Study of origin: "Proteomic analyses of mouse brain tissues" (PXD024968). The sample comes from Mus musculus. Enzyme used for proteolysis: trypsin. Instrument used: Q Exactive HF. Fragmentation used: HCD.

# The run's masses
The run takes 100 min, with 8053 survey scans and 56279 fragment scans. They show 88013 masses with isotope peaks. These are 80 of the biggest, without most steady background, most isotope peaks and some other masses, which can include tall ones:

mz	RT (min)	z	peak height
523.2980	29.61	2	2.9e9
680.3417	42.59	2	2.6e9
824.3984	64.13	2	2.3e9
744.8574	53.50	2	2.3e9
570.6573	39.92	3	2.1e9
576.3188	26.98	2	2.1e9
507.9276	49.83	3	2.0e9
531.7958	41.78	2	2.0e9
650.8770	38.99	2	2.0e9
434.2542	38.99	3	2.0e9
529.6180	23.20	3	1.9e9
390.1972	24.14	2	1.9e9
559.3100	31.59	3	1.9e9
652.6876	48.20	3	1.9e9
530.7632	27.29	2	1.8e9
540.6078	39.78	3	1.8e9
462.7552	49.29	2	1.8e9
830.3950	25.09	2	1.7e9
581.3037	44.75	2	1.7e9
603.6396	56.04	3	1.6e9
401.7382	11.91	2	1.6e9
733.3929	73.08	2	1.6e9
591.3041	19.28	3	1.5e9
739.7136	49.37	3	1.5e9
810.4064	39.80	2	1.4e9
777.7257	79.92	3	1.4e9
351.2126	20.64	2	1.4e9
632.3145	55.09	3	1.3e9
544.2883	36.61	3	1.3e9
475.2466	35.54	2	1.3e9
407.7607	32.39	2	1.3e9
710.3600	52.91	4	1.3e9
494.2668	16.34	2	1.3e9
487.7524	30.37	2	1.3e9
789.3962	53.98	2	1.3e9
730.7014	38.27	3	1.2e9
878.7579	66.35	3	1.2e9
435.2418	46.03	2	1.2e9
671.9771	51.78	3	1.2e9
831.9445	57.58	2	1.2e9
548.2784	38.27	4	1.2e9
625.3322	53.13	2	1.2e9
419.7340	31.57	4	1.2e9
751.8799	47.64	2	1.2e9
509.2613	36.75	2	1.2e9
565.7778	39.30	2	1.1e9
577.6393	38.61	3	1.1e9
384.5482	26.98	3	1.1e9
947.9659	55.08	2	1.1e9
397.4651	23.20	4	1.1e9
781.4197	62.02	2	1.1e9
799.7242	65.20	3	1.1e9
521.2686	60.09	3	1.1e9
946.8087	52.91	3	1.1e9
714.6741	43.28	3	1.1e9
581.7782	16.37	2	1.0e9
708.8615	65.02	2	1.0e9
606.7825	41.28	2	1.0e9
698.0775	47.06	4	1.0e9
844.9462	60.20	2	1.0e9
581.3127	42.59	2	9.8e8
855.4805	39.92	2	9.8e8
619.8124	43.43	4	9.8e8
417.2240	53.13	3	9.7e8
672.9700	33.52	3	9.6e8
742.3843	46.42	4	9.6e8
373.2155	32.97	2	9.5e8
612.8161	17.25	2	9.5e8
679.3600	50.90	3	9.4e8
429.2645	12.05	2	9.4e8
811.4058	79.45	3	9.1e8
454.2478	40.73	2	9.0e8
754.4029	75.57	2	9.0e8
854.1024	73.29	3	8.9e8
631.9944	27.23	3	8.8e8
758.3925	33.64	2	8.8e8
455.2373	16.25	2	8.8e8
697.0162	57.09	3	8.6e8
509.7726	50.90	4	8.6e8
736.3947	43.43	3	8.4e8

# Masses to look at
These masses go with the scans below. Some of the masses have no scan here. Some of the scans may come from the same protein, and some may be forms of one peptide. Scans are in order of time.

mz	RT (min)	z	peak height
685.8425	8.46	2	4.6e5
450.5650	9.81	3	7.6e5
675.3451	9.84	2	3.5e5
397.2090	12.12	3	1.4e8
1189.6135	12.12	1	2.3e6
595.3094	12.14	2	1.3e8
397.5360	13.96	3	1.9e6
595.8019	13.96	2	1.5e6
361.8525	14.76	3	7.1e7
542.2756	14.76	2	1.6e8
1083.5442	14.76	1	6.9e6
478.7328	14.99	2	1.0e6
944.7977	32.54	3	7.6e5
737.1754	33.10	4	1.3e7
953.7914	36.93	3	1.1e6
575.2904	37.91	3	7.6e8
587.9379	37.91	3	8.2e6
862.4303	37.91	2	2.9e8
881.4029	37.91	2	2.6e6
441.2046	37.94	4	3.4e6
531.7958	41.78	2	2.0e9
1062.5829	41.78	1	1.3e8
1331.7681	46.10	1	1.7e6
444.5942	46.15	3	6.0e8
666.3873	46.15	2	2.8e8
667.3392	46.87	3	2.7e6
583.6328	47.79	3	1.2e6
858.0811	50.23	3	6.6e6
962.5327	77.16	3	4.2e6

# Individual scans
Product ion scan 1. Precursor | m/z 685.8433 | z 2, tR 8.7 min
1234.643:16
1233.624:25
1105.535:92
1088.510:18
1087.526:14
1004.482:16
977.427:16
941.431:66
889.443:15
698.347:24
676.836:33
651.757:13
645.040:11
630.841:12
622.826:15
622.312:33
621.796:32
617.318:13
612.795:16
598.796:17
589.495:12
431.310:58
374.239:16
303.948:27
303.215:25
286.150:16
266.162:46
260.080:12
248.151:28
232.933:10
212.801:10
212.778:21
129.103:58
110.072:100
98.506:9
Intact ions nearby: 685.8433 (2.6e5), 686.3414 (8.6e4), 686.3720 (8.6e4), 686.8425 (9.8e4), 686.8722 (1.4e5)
Labelled peaks: 374.239: y3, 889.443: y7, 1004.482: y8, 1105.535: y9, 1233.624: y10, 617.318: y10 2+, 266.162: b2, 612.795: b10 2+, 129.103: y1-H2O, 1087.526: y9-H2O, 1088.510: y9-NH3, 248.151: b2-H2O, 676.836: prec-H2O 2+, 110.072: Imm-H
Assignment: HKTDLNHENLK with a sodium ion in place of a proton (+21.982 Da); the site is not settled
Confidence: very likely
From: Creatine kinase M-type (Ckm, P07310)

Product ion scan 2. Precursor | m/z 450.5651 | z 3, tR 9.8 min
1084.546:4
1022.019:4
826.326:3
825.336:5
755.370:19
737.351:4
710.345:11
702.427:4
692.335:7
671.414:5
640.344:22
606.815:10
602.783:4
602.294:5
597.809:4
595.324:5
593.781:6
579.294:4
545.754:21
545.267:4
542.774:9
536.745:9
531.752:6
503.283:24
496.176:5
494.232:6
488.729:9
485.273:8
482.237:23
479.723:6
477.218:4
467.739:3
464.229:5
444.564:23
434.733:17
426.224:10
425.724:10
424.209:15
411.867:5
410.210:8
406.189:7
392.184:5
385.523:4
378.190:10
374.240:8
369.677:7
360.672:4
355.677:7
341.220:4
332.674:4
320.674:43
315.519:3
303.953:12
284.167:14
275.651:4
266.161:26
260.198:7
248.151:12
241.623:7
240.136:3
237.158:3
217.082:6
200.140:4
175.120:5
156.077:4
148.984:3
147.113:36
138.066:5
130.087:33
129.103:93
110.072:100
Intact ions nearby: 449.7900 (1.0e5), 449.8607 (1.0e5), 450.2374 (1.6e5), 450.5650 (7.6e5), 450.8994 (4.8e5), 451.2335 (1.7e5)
Compared with scan 1, the neutral mass is about 21.00 Da lighter. The peaks in common include scan 1's b2 and y3. Moved by the same mass, divided by the ion's charge: that scan's b10 2+ to 602.294, y10 2+ to 606.815.
Labelled peaks: 147.113: y1, 260.198: y2, 374.240: y3, 503.283: y4, 640.344: y5, 320.674: y5 2+, 755.370: y6, 378.190: y6 2+, 434.733: y7 2+, 542.774: y9 2+, 606.815: y10 2+, 266.161: b2, 482.237: b4, 241.623: b4 2+, 595.324: b5, 710.345: b6, 355.677: b6 2+, 424.209: b7 2+, 488.729: b8 2+, 545.754: b9 2+, 602.294: b10 2+, 129.103: y1-H2O, 130.087: y1-NH3, 485.273: y4-H2O, 737.351: y6-H2O, 369.677: y6-NH3 2+, 425.724: y7-H2O 2+, 426.224: y7-NH3 2+, 597.809: y10-H2O 2+, 248.151: b2-H2O, 464.229: b4-H2O, 692.335: b6-H2O, 479.723: b8-H2O 2+, 536.745: b9-H2O 2+, 593.781: b10-NH3 2+, 444.564: prec-H2O 3+, 217.082: int. TD, 496.176: int. N[Deamidated]HEN, 110.072: Imm-H
Assignment: HKTDLN[Deamidated]HENLK
Confidence: near certain
From: Creatine kinase M-type (Ckm, P07310)

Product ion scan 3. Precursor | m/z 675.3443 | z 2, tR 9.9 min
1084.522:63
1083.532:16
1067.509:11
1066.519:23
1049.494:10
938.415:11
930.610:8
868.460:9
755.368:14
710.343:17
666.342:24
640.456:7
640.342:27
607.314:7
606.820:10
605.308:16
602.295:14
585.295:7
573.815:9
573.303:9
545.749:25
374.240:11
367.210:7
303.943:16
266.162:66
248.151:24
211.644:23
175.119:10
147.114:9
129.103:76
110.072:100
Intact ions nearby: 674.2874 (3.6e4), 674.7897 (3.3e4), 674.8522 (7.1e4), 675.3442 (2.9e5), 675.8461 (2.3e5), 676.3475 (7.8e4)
Same neutral mass as scan 2, at another charge and at about the same time. Shared peaks include scan 2's b6, b9 2+, b10 2+, y1, y3, y5, y6 and y10 2+.
Labelled peaks: 147.114: y1, 374.240: y3, 640.342: y5, 755.368: y6, 868.460: y7, 1084.522: y9, 606.820: y10 2+, 266.162: b2, 367.210: b3, 710.343: b6, 545.749: b9 2+, 602.295: b10 2+, 129.103: y1-H2O, 1066.519: y9-H2O, 1067.509: y9-NH3, 248.151: b2-H2O, 666.342: prec-H2O 2+, 110.072: Imm-H
Assignment: HKTDLN[Deamidated]HENLK
Confidence: near certain
From: Creatine kinase M-type (Ckm, P07310)

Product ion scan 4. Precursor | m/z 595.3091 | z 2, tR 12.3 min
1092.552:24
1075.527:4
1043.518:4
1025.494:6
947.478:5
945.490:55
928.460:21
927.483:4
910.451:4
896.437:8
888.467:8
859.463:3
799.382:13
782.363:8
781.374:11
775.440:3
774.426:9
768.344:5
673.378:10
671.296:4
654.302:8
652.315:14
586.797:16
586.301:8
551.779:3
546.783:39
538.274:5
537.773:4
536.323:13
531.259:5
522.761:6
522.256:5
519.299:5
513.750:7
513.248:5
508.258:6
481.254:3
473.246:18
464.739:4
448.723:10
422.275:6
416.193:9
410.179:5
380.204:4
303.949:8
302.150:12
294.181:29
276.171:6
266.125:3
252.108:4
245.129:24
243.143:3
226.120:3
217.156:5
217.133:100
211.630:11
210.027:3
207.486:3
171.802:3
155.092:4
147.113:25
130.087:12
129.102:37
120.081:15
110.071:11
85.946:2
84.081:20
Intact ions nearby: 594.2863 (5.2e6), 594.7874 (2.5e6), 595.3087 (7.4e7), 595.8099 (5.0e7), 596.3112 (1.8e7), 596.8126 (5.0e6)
Labelled peaks: 147.113: y1, 294.181: y2, 422.275: y3, 536.323: y4, 673.378: y5, 774.426: y6, 888.467: y7, 945.490: y8, 473.246: y8 2+, 1092.552: y9, 546.783: y9 2+, 245.129: b2, 302.150: b3, 416.193: b4, 654.302: b6, 768.344: b7, 896.437: b8, 448.723: b8 2+, 522.256: b9 2+, 129.102: y1-H2O, 130.087: y1-NH3, 276.171: y2-H2O, 927.483: y8-H2O, 928.460: y8-NH3, 464.739: y8-NH3 2+, 1075.527: y9-NH3, 537.773: y9-H2O 2+, 538.274: y9-NH3 2+, 1025.494: b9-H2O, 513.248: b9-H2O 2+, 217.133: a2, 586.301: prec-H2O 2+, 586.797: prec-NH3 2+, 243.143: int. NK, 252.108: int. HN, 380.204: int. HNK, 410.179: int. GNTH, 481.254: int. THNK, 84.081: Imm-K-NH3, 110.071: Imm-H, 120.081: Imm-F, 522.761: b9 2+ isotope
Assignment: PFGNTHNKFK
Confidence: near certain
From: Creatine kinase M-type (Ckm, P07310)

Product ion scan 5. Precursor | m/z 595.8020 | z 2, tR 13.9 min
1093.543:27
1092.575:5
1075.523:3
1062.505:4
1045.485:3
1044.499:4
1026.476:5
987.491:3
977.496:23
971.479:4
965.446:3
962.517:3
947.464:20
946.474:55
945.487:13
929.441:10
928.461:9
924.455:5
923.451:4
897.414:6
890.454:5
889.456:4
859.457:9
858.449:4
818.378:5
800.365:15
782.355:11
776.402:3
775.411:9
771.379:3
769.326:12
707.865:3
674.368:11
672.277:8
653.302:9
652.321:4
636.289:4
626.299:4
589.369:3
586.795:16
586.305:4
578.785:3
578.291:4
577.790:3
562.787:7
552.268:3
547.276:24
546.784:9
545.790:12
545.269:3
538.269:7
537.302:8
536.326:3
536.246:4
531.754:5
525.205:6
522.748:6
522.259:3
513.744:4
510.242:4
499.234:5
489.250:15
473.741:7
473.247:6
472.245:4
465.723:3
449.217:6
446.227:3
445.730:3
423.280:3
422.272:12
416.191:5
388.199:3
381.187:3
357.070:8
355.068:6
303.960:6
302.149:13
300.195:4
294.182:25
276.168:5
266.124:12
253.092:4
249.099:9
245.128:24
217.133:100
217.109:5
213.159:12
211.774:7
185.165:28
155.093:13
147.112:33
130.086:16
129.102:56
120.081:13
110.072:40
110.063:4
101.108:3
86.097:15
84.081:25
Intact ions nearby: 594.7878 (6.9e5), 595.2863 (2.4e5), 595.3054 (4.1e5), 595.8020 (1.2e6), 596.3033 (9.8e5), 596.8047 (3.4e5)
Relative to scan 4, this peptide measures about 0.99 Da heavier. The peaks in common include that scan's b2, b3, b4, y1, y2 and y3. Shifted by that mass, divided by the ion's charge: scan 4's b7 to 769.326, b8 to 897.414, b8 2+ to 449.217, b9 2+ to 522.748, y4 to 537.302.
Labelled peaks: 147.112: y1, 294.182: y2, 422.272: y3, 537.302: y4, 674.368: y5, 775.411: y6, 889.456: y7, 946.474: y8, 473.741: y8 2+, 1093.543: y9, 547.276: y9 2+, 245.128: b2, 302.149: b3, 416.191: b4, 769.326: b7, 897.414: b8, 449.217: b8 2+, 1044.499: b9, 522.748: b9 2+, 129.102: y1-H2O, 130.086: y1-NH3, 276.168: y2-H2O, 928.461: y8-H2O, 929.441: y8-NH3, 1075.523: y9-H2O, 538.269: y9-H2O 2+, 499.234: b5-H2O, 636.289: b6-H2O, 1026.476: b9-H2O, 513.744: b9-H2O 2+, 217.133: a2, 388.199: a4, 586.795: prec-H2O 2+, 253.092: int. HN[Deamidated], 381.187: int. HN[Deamidated]K, 84.081: Imm-K-NH3, 101.108: Imm-K, 110.072: Imm-H, 120.081: Imm-F
Assignment: PFGNTHN[Deamidated]KFK
Confidence: near certain
From: Creatine kinase M-type (Ckm, P07310)

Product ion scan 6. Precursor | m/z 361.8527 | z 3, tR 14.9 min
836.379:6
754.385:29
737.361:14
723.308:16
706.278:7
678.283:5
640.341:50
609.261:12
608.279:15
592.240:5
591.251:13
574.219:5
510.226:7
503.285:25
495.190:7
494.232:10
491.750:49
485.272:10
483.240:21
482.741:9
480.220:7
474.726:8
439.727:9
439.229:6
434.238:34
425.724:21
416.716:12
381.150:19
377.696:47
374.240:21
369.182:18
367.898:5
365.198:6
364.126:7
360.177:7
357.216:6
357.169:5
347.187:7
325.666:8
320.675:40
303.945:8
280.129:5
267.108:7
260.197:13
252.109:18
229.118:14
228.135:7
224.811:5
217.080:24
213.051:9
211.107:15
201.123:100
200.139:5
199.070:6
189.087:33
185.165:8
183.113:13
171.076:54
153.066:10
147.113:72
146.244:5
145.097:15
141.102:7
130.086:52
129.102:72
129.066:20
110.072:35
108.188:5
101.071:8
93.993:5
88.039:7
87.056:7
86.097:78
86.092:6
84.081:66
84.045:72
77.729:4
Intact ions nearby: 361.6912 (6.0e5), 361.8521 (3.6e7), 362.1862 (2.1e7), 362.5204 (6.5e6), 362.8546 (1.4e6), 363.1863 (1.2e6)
Relative to scan 2, the neutral mass is about 266.14 Da lighter. The peaks in common include that scan's y1, y2, y3, y4, y5 and y5 2+.
Labelled peaks: 147.113: y1, 260.197: y2, 374.240: y3, 503.285: y4, 640.341: y5, 320.675: y5 2+, 754.385: y6, 377.696: y6 2+, 434.238: y7 2+, 491.750: y8 2+, 217.080: b2, 129.102: y1-H2O, 130.086: y1-NH3, 357.216: y3-NH3, 485.272: y4-H2O, 737.361: y6-NH3, 369.182: y6-NH3 2+, 425.724: y7-NH3 2+, 482.741: y8-H2O 2+, 483.240: y8-NH3 2+, 199.070: b2-H2O, 189.087: a2, 200.139: int. LN-CO, 201.123: int. DL-CO, 228.135: int. LN, 229.118: int. DL, 252.109: int. NH, 267.108: int. HE, 381.150: int. NHE, 480.220: int. DLNH, 84.045: Imm-E-H2O, 84.081: Imm-K-NH3, 86.097: Imm-L/I, 87.056: Imm-N, 88.039: Imm-D, 110.072: Imm-H
Assignment: TDLNHENLK
Confidence: near certain
From: Creatine kinase M-type (Ckm, P07310)

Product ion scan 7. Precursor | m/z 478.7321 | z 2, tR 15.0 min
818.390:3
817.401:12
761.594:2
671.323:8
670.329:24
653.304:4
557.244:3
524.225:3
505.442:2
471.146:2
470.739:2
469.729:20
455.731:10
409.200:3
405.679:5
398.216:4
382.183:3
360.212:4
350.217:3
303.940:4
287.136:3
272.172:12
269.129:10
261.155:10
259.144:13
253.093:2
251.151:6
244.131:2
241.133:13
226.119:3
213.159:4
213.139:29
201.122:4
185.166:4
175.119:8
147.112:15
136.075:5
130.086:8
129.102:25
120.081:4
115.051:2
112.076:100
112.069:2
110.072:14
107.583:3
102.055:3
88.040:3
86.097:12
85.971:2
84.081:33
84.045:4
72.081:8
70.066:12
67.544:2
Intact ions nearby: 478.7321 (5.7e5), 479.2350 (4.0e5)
Labelled peaks: 147.112: y1, 261.155: y2, 398.216: y3, 670.329: y6, 817.401: y7, 409.200: y7 2+, 287.136: b2, 405.679: b7 2+, 129.102: y1-H2O, 130.086: y1-NH3, 244.131: y2-NH3, 241.133: y4-H2O 2+, 653.304: y6-NH3, 269.129: b2-H2O, 112.076: a1, 259.144: a2, 469.729: prec-H2O 2+, 70.066: Imm-P, 84.081: Imm-K-NH3, 110.072: Imm-H, 120.081: Imm-F
Assignment: [Acetyl]-PFGNTHNK
Confidence: near certain
From: Creatine kinase M-type (Ckm, P07310)

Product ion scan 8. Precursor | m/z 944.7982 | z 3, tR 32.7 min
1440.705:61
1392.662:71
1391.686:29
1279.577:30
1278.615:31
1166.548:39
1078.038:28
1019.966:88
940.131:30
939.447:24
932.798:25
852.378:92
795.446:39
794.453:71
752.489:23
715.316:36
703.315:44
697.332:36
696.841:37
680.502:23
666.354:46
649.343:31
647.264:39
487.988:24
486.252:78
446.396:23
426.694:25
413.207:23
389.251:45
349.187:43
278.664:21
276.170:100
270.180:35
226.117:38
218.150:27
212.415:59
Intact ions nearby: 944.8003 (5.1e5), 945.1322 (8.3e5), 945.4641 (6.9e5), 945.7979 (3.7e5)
Labelled peaks: 218.150: y2, 349.187: y3, 486.252: y4, 715.316: y6, 852.378: y7, 426.694: y7 2+, 1392.662: y12, 696.841: y12 2+, 1019.966: y17 2+, 276.170: b2, 389.251: b3, 666.354: b5, 794.453: b6, 1440.705: b11, 1278.615: y11-NH3, 649.343: b5-NH3, 226.117: int. PQ, 647.264: int. PQEEY
Assignment: FKLNYKPQEEYPDLSKHNN[Deamidated]HMAK
Confidence: likely
Not ruled out: FKLNYKPQEEYPDLSKHN[Deamidated]NHMAK [long shot]
Same sequence; the site is what is uncertain.
From: Creatine kinase M-type (Ckm, P07310)

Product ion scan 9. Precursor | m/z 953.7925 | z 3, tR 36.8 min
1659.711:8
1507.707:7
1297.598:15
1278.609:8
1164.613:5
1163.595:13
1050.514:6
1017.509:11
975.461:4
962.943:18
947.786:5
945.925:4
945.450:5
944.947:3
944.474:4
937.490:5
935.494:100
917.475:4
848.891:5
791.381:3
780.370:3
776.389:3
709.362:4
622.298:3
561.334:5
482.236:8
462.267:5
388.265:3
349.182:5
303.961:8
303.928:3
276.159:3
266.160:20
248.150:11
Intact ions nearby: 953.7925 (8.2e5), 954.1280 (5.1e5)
Labelled peaks: 349.182: y3, 462.267: y4, 561.334: y5, 935.494: y8, 1050.514: y9, 1163.595: y10, 1507.707: y14, 1297.598: y23 2+, 266.160: b2, 482.236: b4, 709.362: b6, 791.381: b14 2+, 848.891: b15 2+, 962.943: b17 2+, 917.475: y8-H2O, 248.150: b2-H2O, 947.786: prec-H2O 3+
Assignment: HKTDLNHENLKGGDDLDPNYVLSSR + a sodium ion in place of a proton (+21.982 Da) (site open)
Confidence: toss-up
From: Creatine kinase M-type (Ckm, P07310), if the peptide is right

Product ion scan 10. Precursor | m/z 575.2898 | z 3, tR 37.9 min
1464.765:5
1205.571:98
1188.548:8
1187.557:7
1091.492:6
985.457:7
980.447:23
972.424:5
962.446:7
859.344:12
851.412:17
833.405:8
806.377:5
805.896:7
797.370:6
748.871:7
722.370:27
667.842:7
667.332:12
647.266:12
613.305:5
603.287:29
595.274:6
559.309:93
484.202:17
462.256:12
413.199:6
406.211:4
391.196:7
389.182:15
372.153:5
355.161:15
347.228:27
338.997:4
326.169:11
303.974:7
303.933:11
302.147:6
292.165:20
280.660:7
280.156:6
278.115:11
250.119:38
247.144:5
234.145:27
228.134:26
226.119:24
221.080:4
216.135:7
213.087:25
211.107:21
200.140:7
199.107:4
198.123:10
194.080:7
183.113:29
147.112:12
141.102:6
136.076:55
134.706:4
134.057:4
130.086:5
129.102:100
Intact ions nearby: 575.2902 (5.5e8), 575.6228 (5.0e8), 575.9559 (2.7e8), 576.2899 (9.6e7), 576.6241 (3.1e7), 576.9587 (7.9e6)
Labelled peaks: 147.112: y1, 234.145: y2, 347.228: y3, 462.256: y4, 559.309: y5, 280.156: y5 2+, 722.370: y6, 851.412: y7, 980.447: y8, 1205.571: y10, 603.287: y10 2+, 667.332: y11 2+, 748.871: y12 2+, 805.896: y13 2+, 228.134: b2, 391.196: b3, 129.102: y1-H2O, 130.086: y1-NH3, 216.135: y2-H2O, 833.405: y7-H2O, 962.446: y8-H2O, 1091.492: y9-NH3, 1187.557: y10-H2O, 1188.548: y10-NH3, 797.370: y13-NH3 2+, 211.107: b2-NH3, 985.457: b8-NH3, 200.140: a2, 198.123: int. PQ-CO, 213.087: int. PD, 226.119: int. PQ, 250.119: int. NY-CO, 278.115: int. NY, 292.165: int. YK, 326.169: int. PDL, 355.161: int. PQE, 406.211: int. NYK, 484.202: int. PQEE, 647.266: int. PQEEY, 136.076: Imm-Y
Assignment: LNYKPQEEYPDLSK
Confidence: near certain
From: Creatine kinase M-type (Ckm, P07310)

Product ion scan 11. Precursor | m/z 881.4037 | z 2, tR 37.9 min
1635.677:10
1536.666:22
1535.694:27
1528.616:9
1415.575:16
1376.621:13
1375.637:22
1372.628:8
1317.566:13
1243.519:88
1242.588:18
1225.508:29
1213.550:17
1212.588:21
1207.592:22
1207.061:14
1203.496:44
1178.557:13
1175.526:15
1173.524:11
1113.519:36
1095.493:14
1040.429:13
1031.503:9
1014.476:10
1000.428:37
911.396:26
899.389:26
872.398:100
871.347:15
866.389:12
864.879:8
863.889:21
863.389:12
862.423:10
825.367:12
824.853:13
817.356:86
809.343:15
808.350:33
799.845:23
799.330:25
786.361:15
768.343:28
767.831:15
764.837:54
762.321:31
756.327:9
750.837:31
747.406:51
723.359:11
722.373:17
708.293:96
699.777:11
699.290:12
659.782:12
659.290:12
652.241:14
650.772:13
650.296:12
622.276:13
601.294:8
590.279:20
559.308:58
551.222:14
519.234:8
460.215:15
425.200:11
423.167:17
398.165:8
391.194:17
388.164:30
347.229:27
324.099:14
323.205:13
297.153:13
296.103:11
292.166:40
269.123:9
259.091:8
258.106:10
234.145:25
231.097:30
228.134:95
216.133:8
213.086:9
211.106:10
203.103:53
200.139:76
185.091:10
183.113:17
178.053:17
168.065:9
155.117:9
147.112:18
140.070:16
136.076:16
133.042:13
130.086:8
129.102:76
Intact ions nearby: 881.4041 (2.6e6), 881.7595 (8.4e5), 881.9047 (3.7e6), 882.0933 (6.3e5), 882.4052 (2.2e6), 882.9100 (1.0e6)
Relative to scan 10, the neutral mass is about 37.95 Da heavier. Recurring here: that scan's b2, b3, y1, y2, y3, y5 and y6. Moved by the same mass, divided by the ion's charge: scan 10's y10 to 1243.519, y12 2+ to 767.831, y13 2+ to 824.853.
Labelled peaks: 147.112: y1, 234.145: y2, 347.229: y3, 559.308: y5, 722.373: y6, 1243.519: y10, 767.831: y12 2+, 824.853: y13 2+, 228.134: b2, 391.194: b3, 911.396: b7, 1040.429: b8, 1203.496: b9, 650.772: b10 2+, 1415.575: b11, 708.293: b11 2+, 764.837: b12 2+, 808.350: b13 2+, 129.102: y1-H2O, 130.086: y1-NH3, 216.133: y2-H2O, 1225.508: y10-H2O, 211.106: b2-NH3, 699.290: b11-H2O 2+, 699.777: b11-NH3 2+, 756.327: b12-NH3 2+, 799.845: b13-NH3 2+, 200.139: a2, 872.398: prec-H2O 2+, 185.091: int. PD-CO, 213.086: int. PD, 292.166: int. YK, 136.076: Imm-Y
Assignment: LNYKPQEEYPDLSK, carrying a calcium ion in place of two protons (+37.947 Da) at an undetermined site
Confidence: very likely
From: Creatine kinase M-type (Ckm, P07310)

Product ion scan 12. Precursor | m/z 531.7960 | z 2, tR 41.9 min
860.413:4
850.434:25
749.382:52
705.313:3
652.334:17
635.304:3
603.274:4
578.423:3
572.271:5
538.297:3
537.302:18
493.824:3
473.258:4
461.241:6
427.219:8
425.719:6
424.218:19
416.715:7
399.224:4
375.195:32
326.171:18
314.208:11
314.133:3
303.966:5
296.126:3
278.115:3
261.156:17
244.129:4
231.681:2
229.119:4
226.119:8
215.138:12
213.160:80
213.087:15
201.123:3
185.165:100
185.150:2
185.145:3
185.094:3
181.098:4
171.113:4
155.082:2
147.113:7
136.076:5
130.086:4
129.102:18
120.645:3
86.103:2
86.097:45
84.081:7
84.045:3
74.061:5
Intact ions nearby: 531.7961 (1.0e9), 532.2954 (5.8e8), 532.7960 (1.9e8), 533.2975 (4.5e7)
Labelled peaks: 147.113: y1, 261.156: y2, 424.218: y3, 537.302: y4, 652.334: y5, 749.382: y6, 375.195: y6 2+, 850.434: y7, 425.719: y7 2+, 213.160: b2, 314.208: b3, 129.102: y1-H2O, 130.086: y1-NH3, 244.129: y2-NH3, 635.304: y5-NH3, 416.715: y7-H2O 2+, 473.258: y8-H2O 2+, 185.165: a2, 201.123: int. DL-CO, 213.087: int. PD, 215.138: int. LT, 229.119: int. DL, 278.115: int. YN, 296.126: int. TPD-H2O, 314.133: int. TPD, 326.171: int. PDL, 427.219: int. LTPD, 603.274: int. PDLYN, 74.061: Imm-T, 84.081: Imm-K-NH3, 86.097: Imm-L/I, 136.076: Imm-Y
Assignment: VLTPDLYNK
Confidence: near certain
From: Creatine kinase M-type (Ckm, P07310)

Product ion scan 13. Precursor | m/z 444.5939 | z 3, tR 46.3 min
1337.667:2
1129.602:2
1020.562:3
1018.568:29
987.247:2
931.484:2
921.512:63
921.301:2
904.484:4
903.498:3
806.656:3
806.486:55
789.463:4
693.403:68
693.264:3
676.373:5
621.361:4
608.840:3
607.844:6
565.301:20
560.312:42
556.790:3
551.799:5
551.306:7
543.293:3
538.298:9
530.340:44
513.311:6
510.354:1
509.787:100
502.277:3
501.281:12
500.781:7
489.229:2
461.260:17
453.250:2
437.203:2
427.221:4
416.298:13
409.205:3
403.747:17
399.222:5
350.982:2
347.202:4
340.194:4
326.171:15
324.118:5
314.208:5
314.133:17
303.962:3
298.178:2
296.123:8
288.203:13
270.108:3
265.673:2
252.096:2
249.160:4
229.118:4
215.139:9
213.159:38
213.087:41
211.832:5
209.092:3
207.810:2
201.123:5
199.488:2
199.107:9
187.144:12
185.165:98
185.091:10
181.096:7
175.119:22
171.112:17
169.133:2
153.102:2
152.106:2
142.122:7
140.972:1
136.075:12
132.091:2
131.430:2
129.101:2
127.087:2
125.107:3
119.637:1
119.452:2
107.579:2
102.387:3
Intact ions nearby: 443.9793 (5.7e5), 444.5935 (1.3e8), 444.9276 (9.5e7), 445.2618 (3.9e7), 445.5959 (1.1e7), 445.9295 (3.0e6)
Against scan 12, this peptide measures about 269.18 Da heavier. The peaks in common include that scan's b2 and b3. Moved by the same mass: that scan's y1 to 416.298 (y3 here), y2 to 530.340 (y4 here), y3 to 693.403 (y5 here), y4 to 806.486 (y6 here), y5 to 921.512 (y7 here).
Labelled peaks: 175.119: y1, 288.203: y2, 416.298: y3, 530.340: y4, 265.673: y4 2+, 693.403: y5, 347.202: y5 2+, 806.486: y6, 403.747: y6 2+, 921.512: y7, 461.260: y7 2+, 1018.568: y8, 509.787: y8 2+, 340.194: y8 3+, 560.312: y9 2+, 213.159: b2, 314.208: b3, 513.311: y4-NH3, 676.373: y5-NH3, 789.463: y6-NH3, 903.498: y7-H2O, 904.484: y7-NH3, 500.781: y8-H2O 2+, 551.306: y9-H2O 2+, 551.799: y9-NH3 2+, 607.844: y10-H2O 2+, 621.361: b6-H2O, 185.165: a2, 171.112: int. TP-CO, 181.096: int. TP-H2O, 185.091: int. PD-CO, 187.144: int. LT-CO, 199.107: int. TP, 201.123: int. DL-CO, 213.087: int. PD, 215.139: int. LT, 229.118: int. DL, 296.123: int. TPD-H2O, 314.133: int. TPD, 326.171: int. PDL, 427.221: int. LTPD, 136.075: Imm-Y
Assignment: VLTPDLYNKLR
Confidence: near certain
From: Creatine kinase M-type (Ckm, P07310)

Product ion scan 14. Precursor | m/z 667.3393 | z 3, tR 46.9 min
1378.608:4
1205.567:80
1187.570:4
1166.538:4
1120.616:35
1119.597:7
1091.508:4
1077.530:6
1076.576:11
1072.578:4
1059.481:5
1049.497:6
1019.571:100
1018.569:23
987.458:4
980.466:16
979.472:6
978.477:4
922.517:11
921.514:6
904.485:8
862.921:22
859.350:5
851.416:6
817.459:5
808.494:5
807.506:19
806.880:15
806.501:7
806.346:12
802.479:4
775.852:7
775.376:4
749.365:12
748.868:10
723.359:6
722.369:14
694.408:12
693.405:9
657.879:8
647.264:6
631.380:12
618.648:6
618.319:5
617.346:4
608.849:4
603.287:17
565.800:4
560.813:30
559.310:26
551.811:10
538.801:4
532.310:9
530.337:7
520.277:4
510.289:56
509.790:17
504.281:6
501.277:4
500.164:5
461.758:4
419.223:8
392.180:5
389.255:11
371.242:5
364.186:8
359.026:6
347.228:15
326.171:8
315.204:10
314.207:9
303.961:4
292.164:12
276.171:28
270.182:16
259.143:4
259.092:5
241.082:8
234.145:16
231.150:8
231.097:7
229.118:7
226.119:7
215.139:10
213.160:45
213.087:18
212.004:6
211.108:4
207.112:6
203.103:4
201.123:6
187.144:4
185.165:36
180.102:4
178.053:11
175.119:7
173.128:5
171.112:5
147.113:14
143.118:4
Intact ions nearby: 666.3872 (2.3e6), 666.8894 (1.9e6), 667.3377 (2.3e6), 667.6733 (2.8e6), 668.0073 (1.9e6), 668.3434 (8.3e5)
Against scan 10, this peptide measures about 276.15 Da heavier. Shared peaks include scan 10's y3, y5, y6, y7, y8, y10, y10 2+ and y12 2+. Shifted by that mass: scan 10's b2 to 504.281 (b4 here).
Labelled peaks: 147.113: y1, 234.145: y2, 347.228: y3, 559.310: y5, 722.369: y6, 851.416: y7, 980.466: y8, 1205.567: y10, 603.287: y10 2+, 748.868: y12 2+, 862.921: y14 2+, 618.319: y15 3+, 276.171: b2, 389.255: b3, 504.281: b4, 1187.570: y10-H2O, 259.143: b2-NH3, 371.242: b3-H2O, 326.171: int. PDL, 392.180: int. LN[Deamidated]Y, 520.277: int. KLN[Deamidated]Y, 647.264: int. PQEEY, 749.365: y12 2+ isotope
Assignment: FKLN[Deamidated]YKPQEEYPDLSK
Confidence: near certain
From: Creatine kinase M-type (Ckm, P07310)

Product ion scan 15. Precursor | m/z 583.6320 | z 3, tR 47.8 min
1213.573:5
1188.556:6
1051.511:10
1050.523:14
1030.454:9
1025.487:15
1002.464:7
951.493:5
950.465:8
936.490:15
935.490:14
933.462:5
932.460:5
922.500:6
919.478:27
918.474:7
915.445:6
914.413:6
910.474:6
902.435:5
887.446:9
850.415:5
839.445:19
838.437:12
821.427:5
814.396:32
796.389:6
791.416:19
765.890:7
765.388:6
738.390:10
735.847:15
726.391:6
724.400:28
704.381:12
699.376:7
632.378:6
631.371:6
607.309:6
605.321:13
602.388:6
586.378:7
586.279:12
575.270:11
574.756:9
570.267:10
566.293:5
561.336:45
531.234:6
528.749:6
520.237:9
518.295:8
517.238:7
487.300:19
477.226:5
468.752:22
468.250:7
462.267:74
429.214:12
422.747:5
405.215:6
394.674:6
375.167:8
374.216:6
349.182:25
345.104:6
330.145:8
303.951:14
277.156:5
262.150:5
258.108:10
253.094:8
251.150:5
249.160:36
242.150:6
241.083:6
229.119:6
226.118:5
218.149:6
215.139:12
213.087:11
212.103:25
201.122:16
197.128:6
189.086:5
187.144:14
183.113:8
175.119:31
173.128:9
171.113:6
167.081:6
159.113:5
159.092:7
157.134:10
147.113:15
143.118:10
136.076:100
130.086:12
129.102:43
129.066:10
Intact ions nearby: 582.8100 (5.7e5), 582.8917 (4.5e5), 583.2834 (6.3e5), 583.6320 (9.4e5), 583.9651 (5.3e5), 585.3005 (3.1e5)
Labelled peaks: 175.119: y1, 262.150: y2, 349.182: y3, 462.267: y4, 561.336: y5, 724.400: y6, 838.437: y7, 935.490: y8, 468.250: y8 2+, 1050.523: y9, 586.279: b6, 699.376: b7, 814.396: b8, 1025.487: b10, 1188.556: b11, 918.474: y8-NH3, 796.389: b8-H2O, 345.104: int. GGDD, 375.167: int. PNY, 136.076: Imm-Y, 936.490: y8 isotope
Assignment: LKGGDDLDPNYVLSSR
Confidence: near certain
From: Creatine kinase M-type (Ckm, P07310)

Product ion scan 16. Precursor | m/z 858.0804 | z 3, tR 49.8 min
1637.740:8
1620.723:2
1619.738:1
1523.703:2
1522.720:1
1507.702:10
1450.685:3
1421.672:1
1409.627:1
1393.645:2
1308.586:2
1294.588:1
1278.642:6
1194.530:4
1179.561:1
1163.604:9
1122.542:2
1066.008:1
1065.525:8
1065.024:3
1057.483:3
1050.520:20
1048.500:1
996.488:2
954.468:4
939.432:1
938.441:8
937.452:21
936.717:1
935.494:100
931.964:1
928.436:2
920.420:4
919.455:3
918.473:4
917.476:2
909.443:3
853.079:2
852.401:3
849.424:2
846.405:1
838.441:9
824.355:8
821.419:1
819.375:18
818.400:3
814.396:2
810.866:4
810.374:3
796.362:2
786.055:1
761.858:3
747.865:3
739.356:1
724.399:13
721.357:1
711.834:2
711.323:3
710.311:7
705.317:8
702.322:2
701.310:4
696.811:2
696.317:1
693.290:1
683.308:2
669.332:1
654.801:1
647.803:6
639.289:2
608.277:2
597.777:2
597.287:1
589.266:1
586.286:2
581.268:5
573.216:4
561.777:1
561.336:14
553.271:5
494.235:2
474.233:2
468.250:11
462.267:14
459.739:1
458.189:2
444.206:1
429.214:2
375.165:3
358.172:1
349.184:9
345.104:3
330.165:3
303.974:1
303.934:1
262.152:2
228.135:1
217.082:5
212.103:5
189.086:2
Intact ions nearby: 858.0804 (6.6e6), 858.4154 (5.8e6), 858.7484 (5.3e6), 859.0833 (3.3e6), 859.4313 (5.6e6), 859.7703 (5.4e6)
Relative to scan 15, this peptide measures about 823.35 Da heavier. Recurring here: scan 15's y3, y4, y5, y6, y7, y8, y8 2+ and y9. Moved by the same mass: scan 15's b6 to 1409.627 (b13 here), b7 to 1522.720 (b14 here), b8 to 1637.740 (b15 here).
Labelled peaks: 262.152: y2, 349.184: y3, 462.267: y4, 561.336: y5, 724.399: y6, 838.441: y7, 935.494: y8, 468.250: y8 2+, 1050.520: y9, 1163.604: y10, 1278.642: y11, 1393.645: y12, 1450.685: y13, 1507.702: y14, 818.400: y15 2+, 931.964: y17 2+, 996.488: y18 2+, 1065.024: y19 2+, 786.055: y21 3+, 217.082: b2, 330.165: b3, 444.206: b4, 581.268: b5, 710.311: b6, 824.355: b7, 1065.525: b9, 1122.542: b10, 561.777: b10 2+, 1179.561: b11, 1294.588: b12, 647.803: b12 2+, 1409.627: b13, 705.317: b13 2+, 1522.720: b14, 761.858: b14 2+, 1637.740: b15, 819.375: b15 2+, 821.419: y7-NH3, 917.476: y8-H2O, 918.473: y8-NH3, 459.739: y8-NH3 2+, 693.290: b6-NH3, 920.420: b8-NH3, 1048.500: b9-NH3, 553.271: b10-NH3 2+, 639.289: b12-NH3 2+, 696.317: b13-H2O 2+, 696.811: b13-NH3 2+, 1619.738: b15-H2O, 1620.723: b15-NH3, 810.374: b15-H2O 2+, 810.866: b15-NH3 2+, 189.086: a2, 796.362: a7, 852.401: prec-NH3 3+, 212.103: int. PN, 228.135: int. LN, 345.104: int. GGDD, 358.172: int. KGGD, 375.165: int. PNY, 474.233: int. PNYV, 494.235: int. LNHE
Assignment: TDLNHENLKGGDDLDPNYVLSSR
Confidence: near certain
From: Creatine kinase M-type (Ckm, P07310)

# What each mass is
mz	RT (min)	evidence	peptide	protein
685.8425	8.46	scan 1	HKTDLNHENLK with a sodium ion in place of a proton (+21.982 Da) (unlocalised)	Ckm
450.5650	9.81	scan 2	HKTDLN[Deamidated]HENLK	Ckm
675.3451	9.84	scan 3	HKTDLN[Deamidated]HENLK	Ckm
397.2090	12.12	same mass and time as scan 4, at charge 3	PFGNTHNKFK	Ckm
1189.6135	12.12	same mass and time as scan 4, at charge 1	PFGNTHNKFK	Ckm
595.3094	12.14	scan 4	PFGNTHNKFK	Ckm
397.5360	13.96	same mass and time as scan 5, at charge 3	PFGNTHN[Deamidated]KFK	Ckm
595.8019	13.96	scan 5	PFGNTHN[Deamidated]KFK	Ckm
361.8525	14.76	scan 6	TDLNHENLK	Ckm
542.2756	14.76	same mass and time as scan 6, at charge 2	TDLNHENLK	Ckm
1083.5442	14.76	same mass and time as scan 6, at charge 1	TDLNHENLK	Ckm
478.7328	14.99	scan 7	[Acetyl]-PFGNTHNK	Ckm
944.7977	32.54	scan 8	FKLNYKPQEEYPDLSKHNN[Deamidated]HMAK (site uncertain)	Ckm
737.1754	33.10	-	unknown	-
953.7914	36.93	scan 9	HKTDLNHENLKGGDDLDPNYVLSSR and a sodium ion in place of a proton (+21.982 Da), position not fixed by the fragments (only a guess)	Ckm, if the peptide is right
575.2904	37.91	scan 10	LNYKPQEEYPDLSK	Ckm
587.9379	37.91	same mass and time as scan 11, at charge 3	LNYKPQEEYPDLSK plus a calcium ion in place of two protons (+37.947 Da), site not determined	Ckm
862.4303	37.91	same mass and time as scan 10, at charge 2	LNYKPQEEYPDLSK	Ckm
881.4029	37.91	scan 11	LNYKPQEEYPDLSK + a calcium ion in place of two protons (+37.947 Da) (site open)	Ckm
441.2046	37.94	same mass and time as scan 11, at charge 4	LNYKPQEEYPDLSK plus a calcium ion in place of two protons (+37.947 Da), site not determined	Ckm
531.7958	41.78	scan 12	VLTPDLYNK	Ckm
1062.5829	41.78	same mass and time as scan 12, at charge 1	VLTPDLYNK	Ckm
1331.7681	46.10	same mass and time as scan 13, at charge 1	VLTPDLYNKLR	Ckm
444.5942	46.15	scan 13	VLTPDLYNKLR	Ckm
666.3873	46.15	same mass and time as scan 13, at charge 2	VLTPDLYNKLR	Ckm
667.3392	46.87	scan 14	FKLN[Deamidated]YKPQEEYPDLSK	Ckm
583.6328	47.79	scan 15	LKGGDDLDPNYVLSSR	Ckm
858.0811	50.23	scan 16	TDLNHENLKGGDDLDPNYVLSSR	Ckm
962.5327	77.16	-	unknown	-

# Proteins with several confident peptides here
- Scans 1, 2, 3, 4, 5, 6, 7, 8, 10, 11, 12, 13, 14, 15 and 16: 11 peptides of Creatine kinase M-type (Ckm, P07310). These scans cover residues 2-43 and 106-130 of its 381 residues. Scan 9 may belong here too.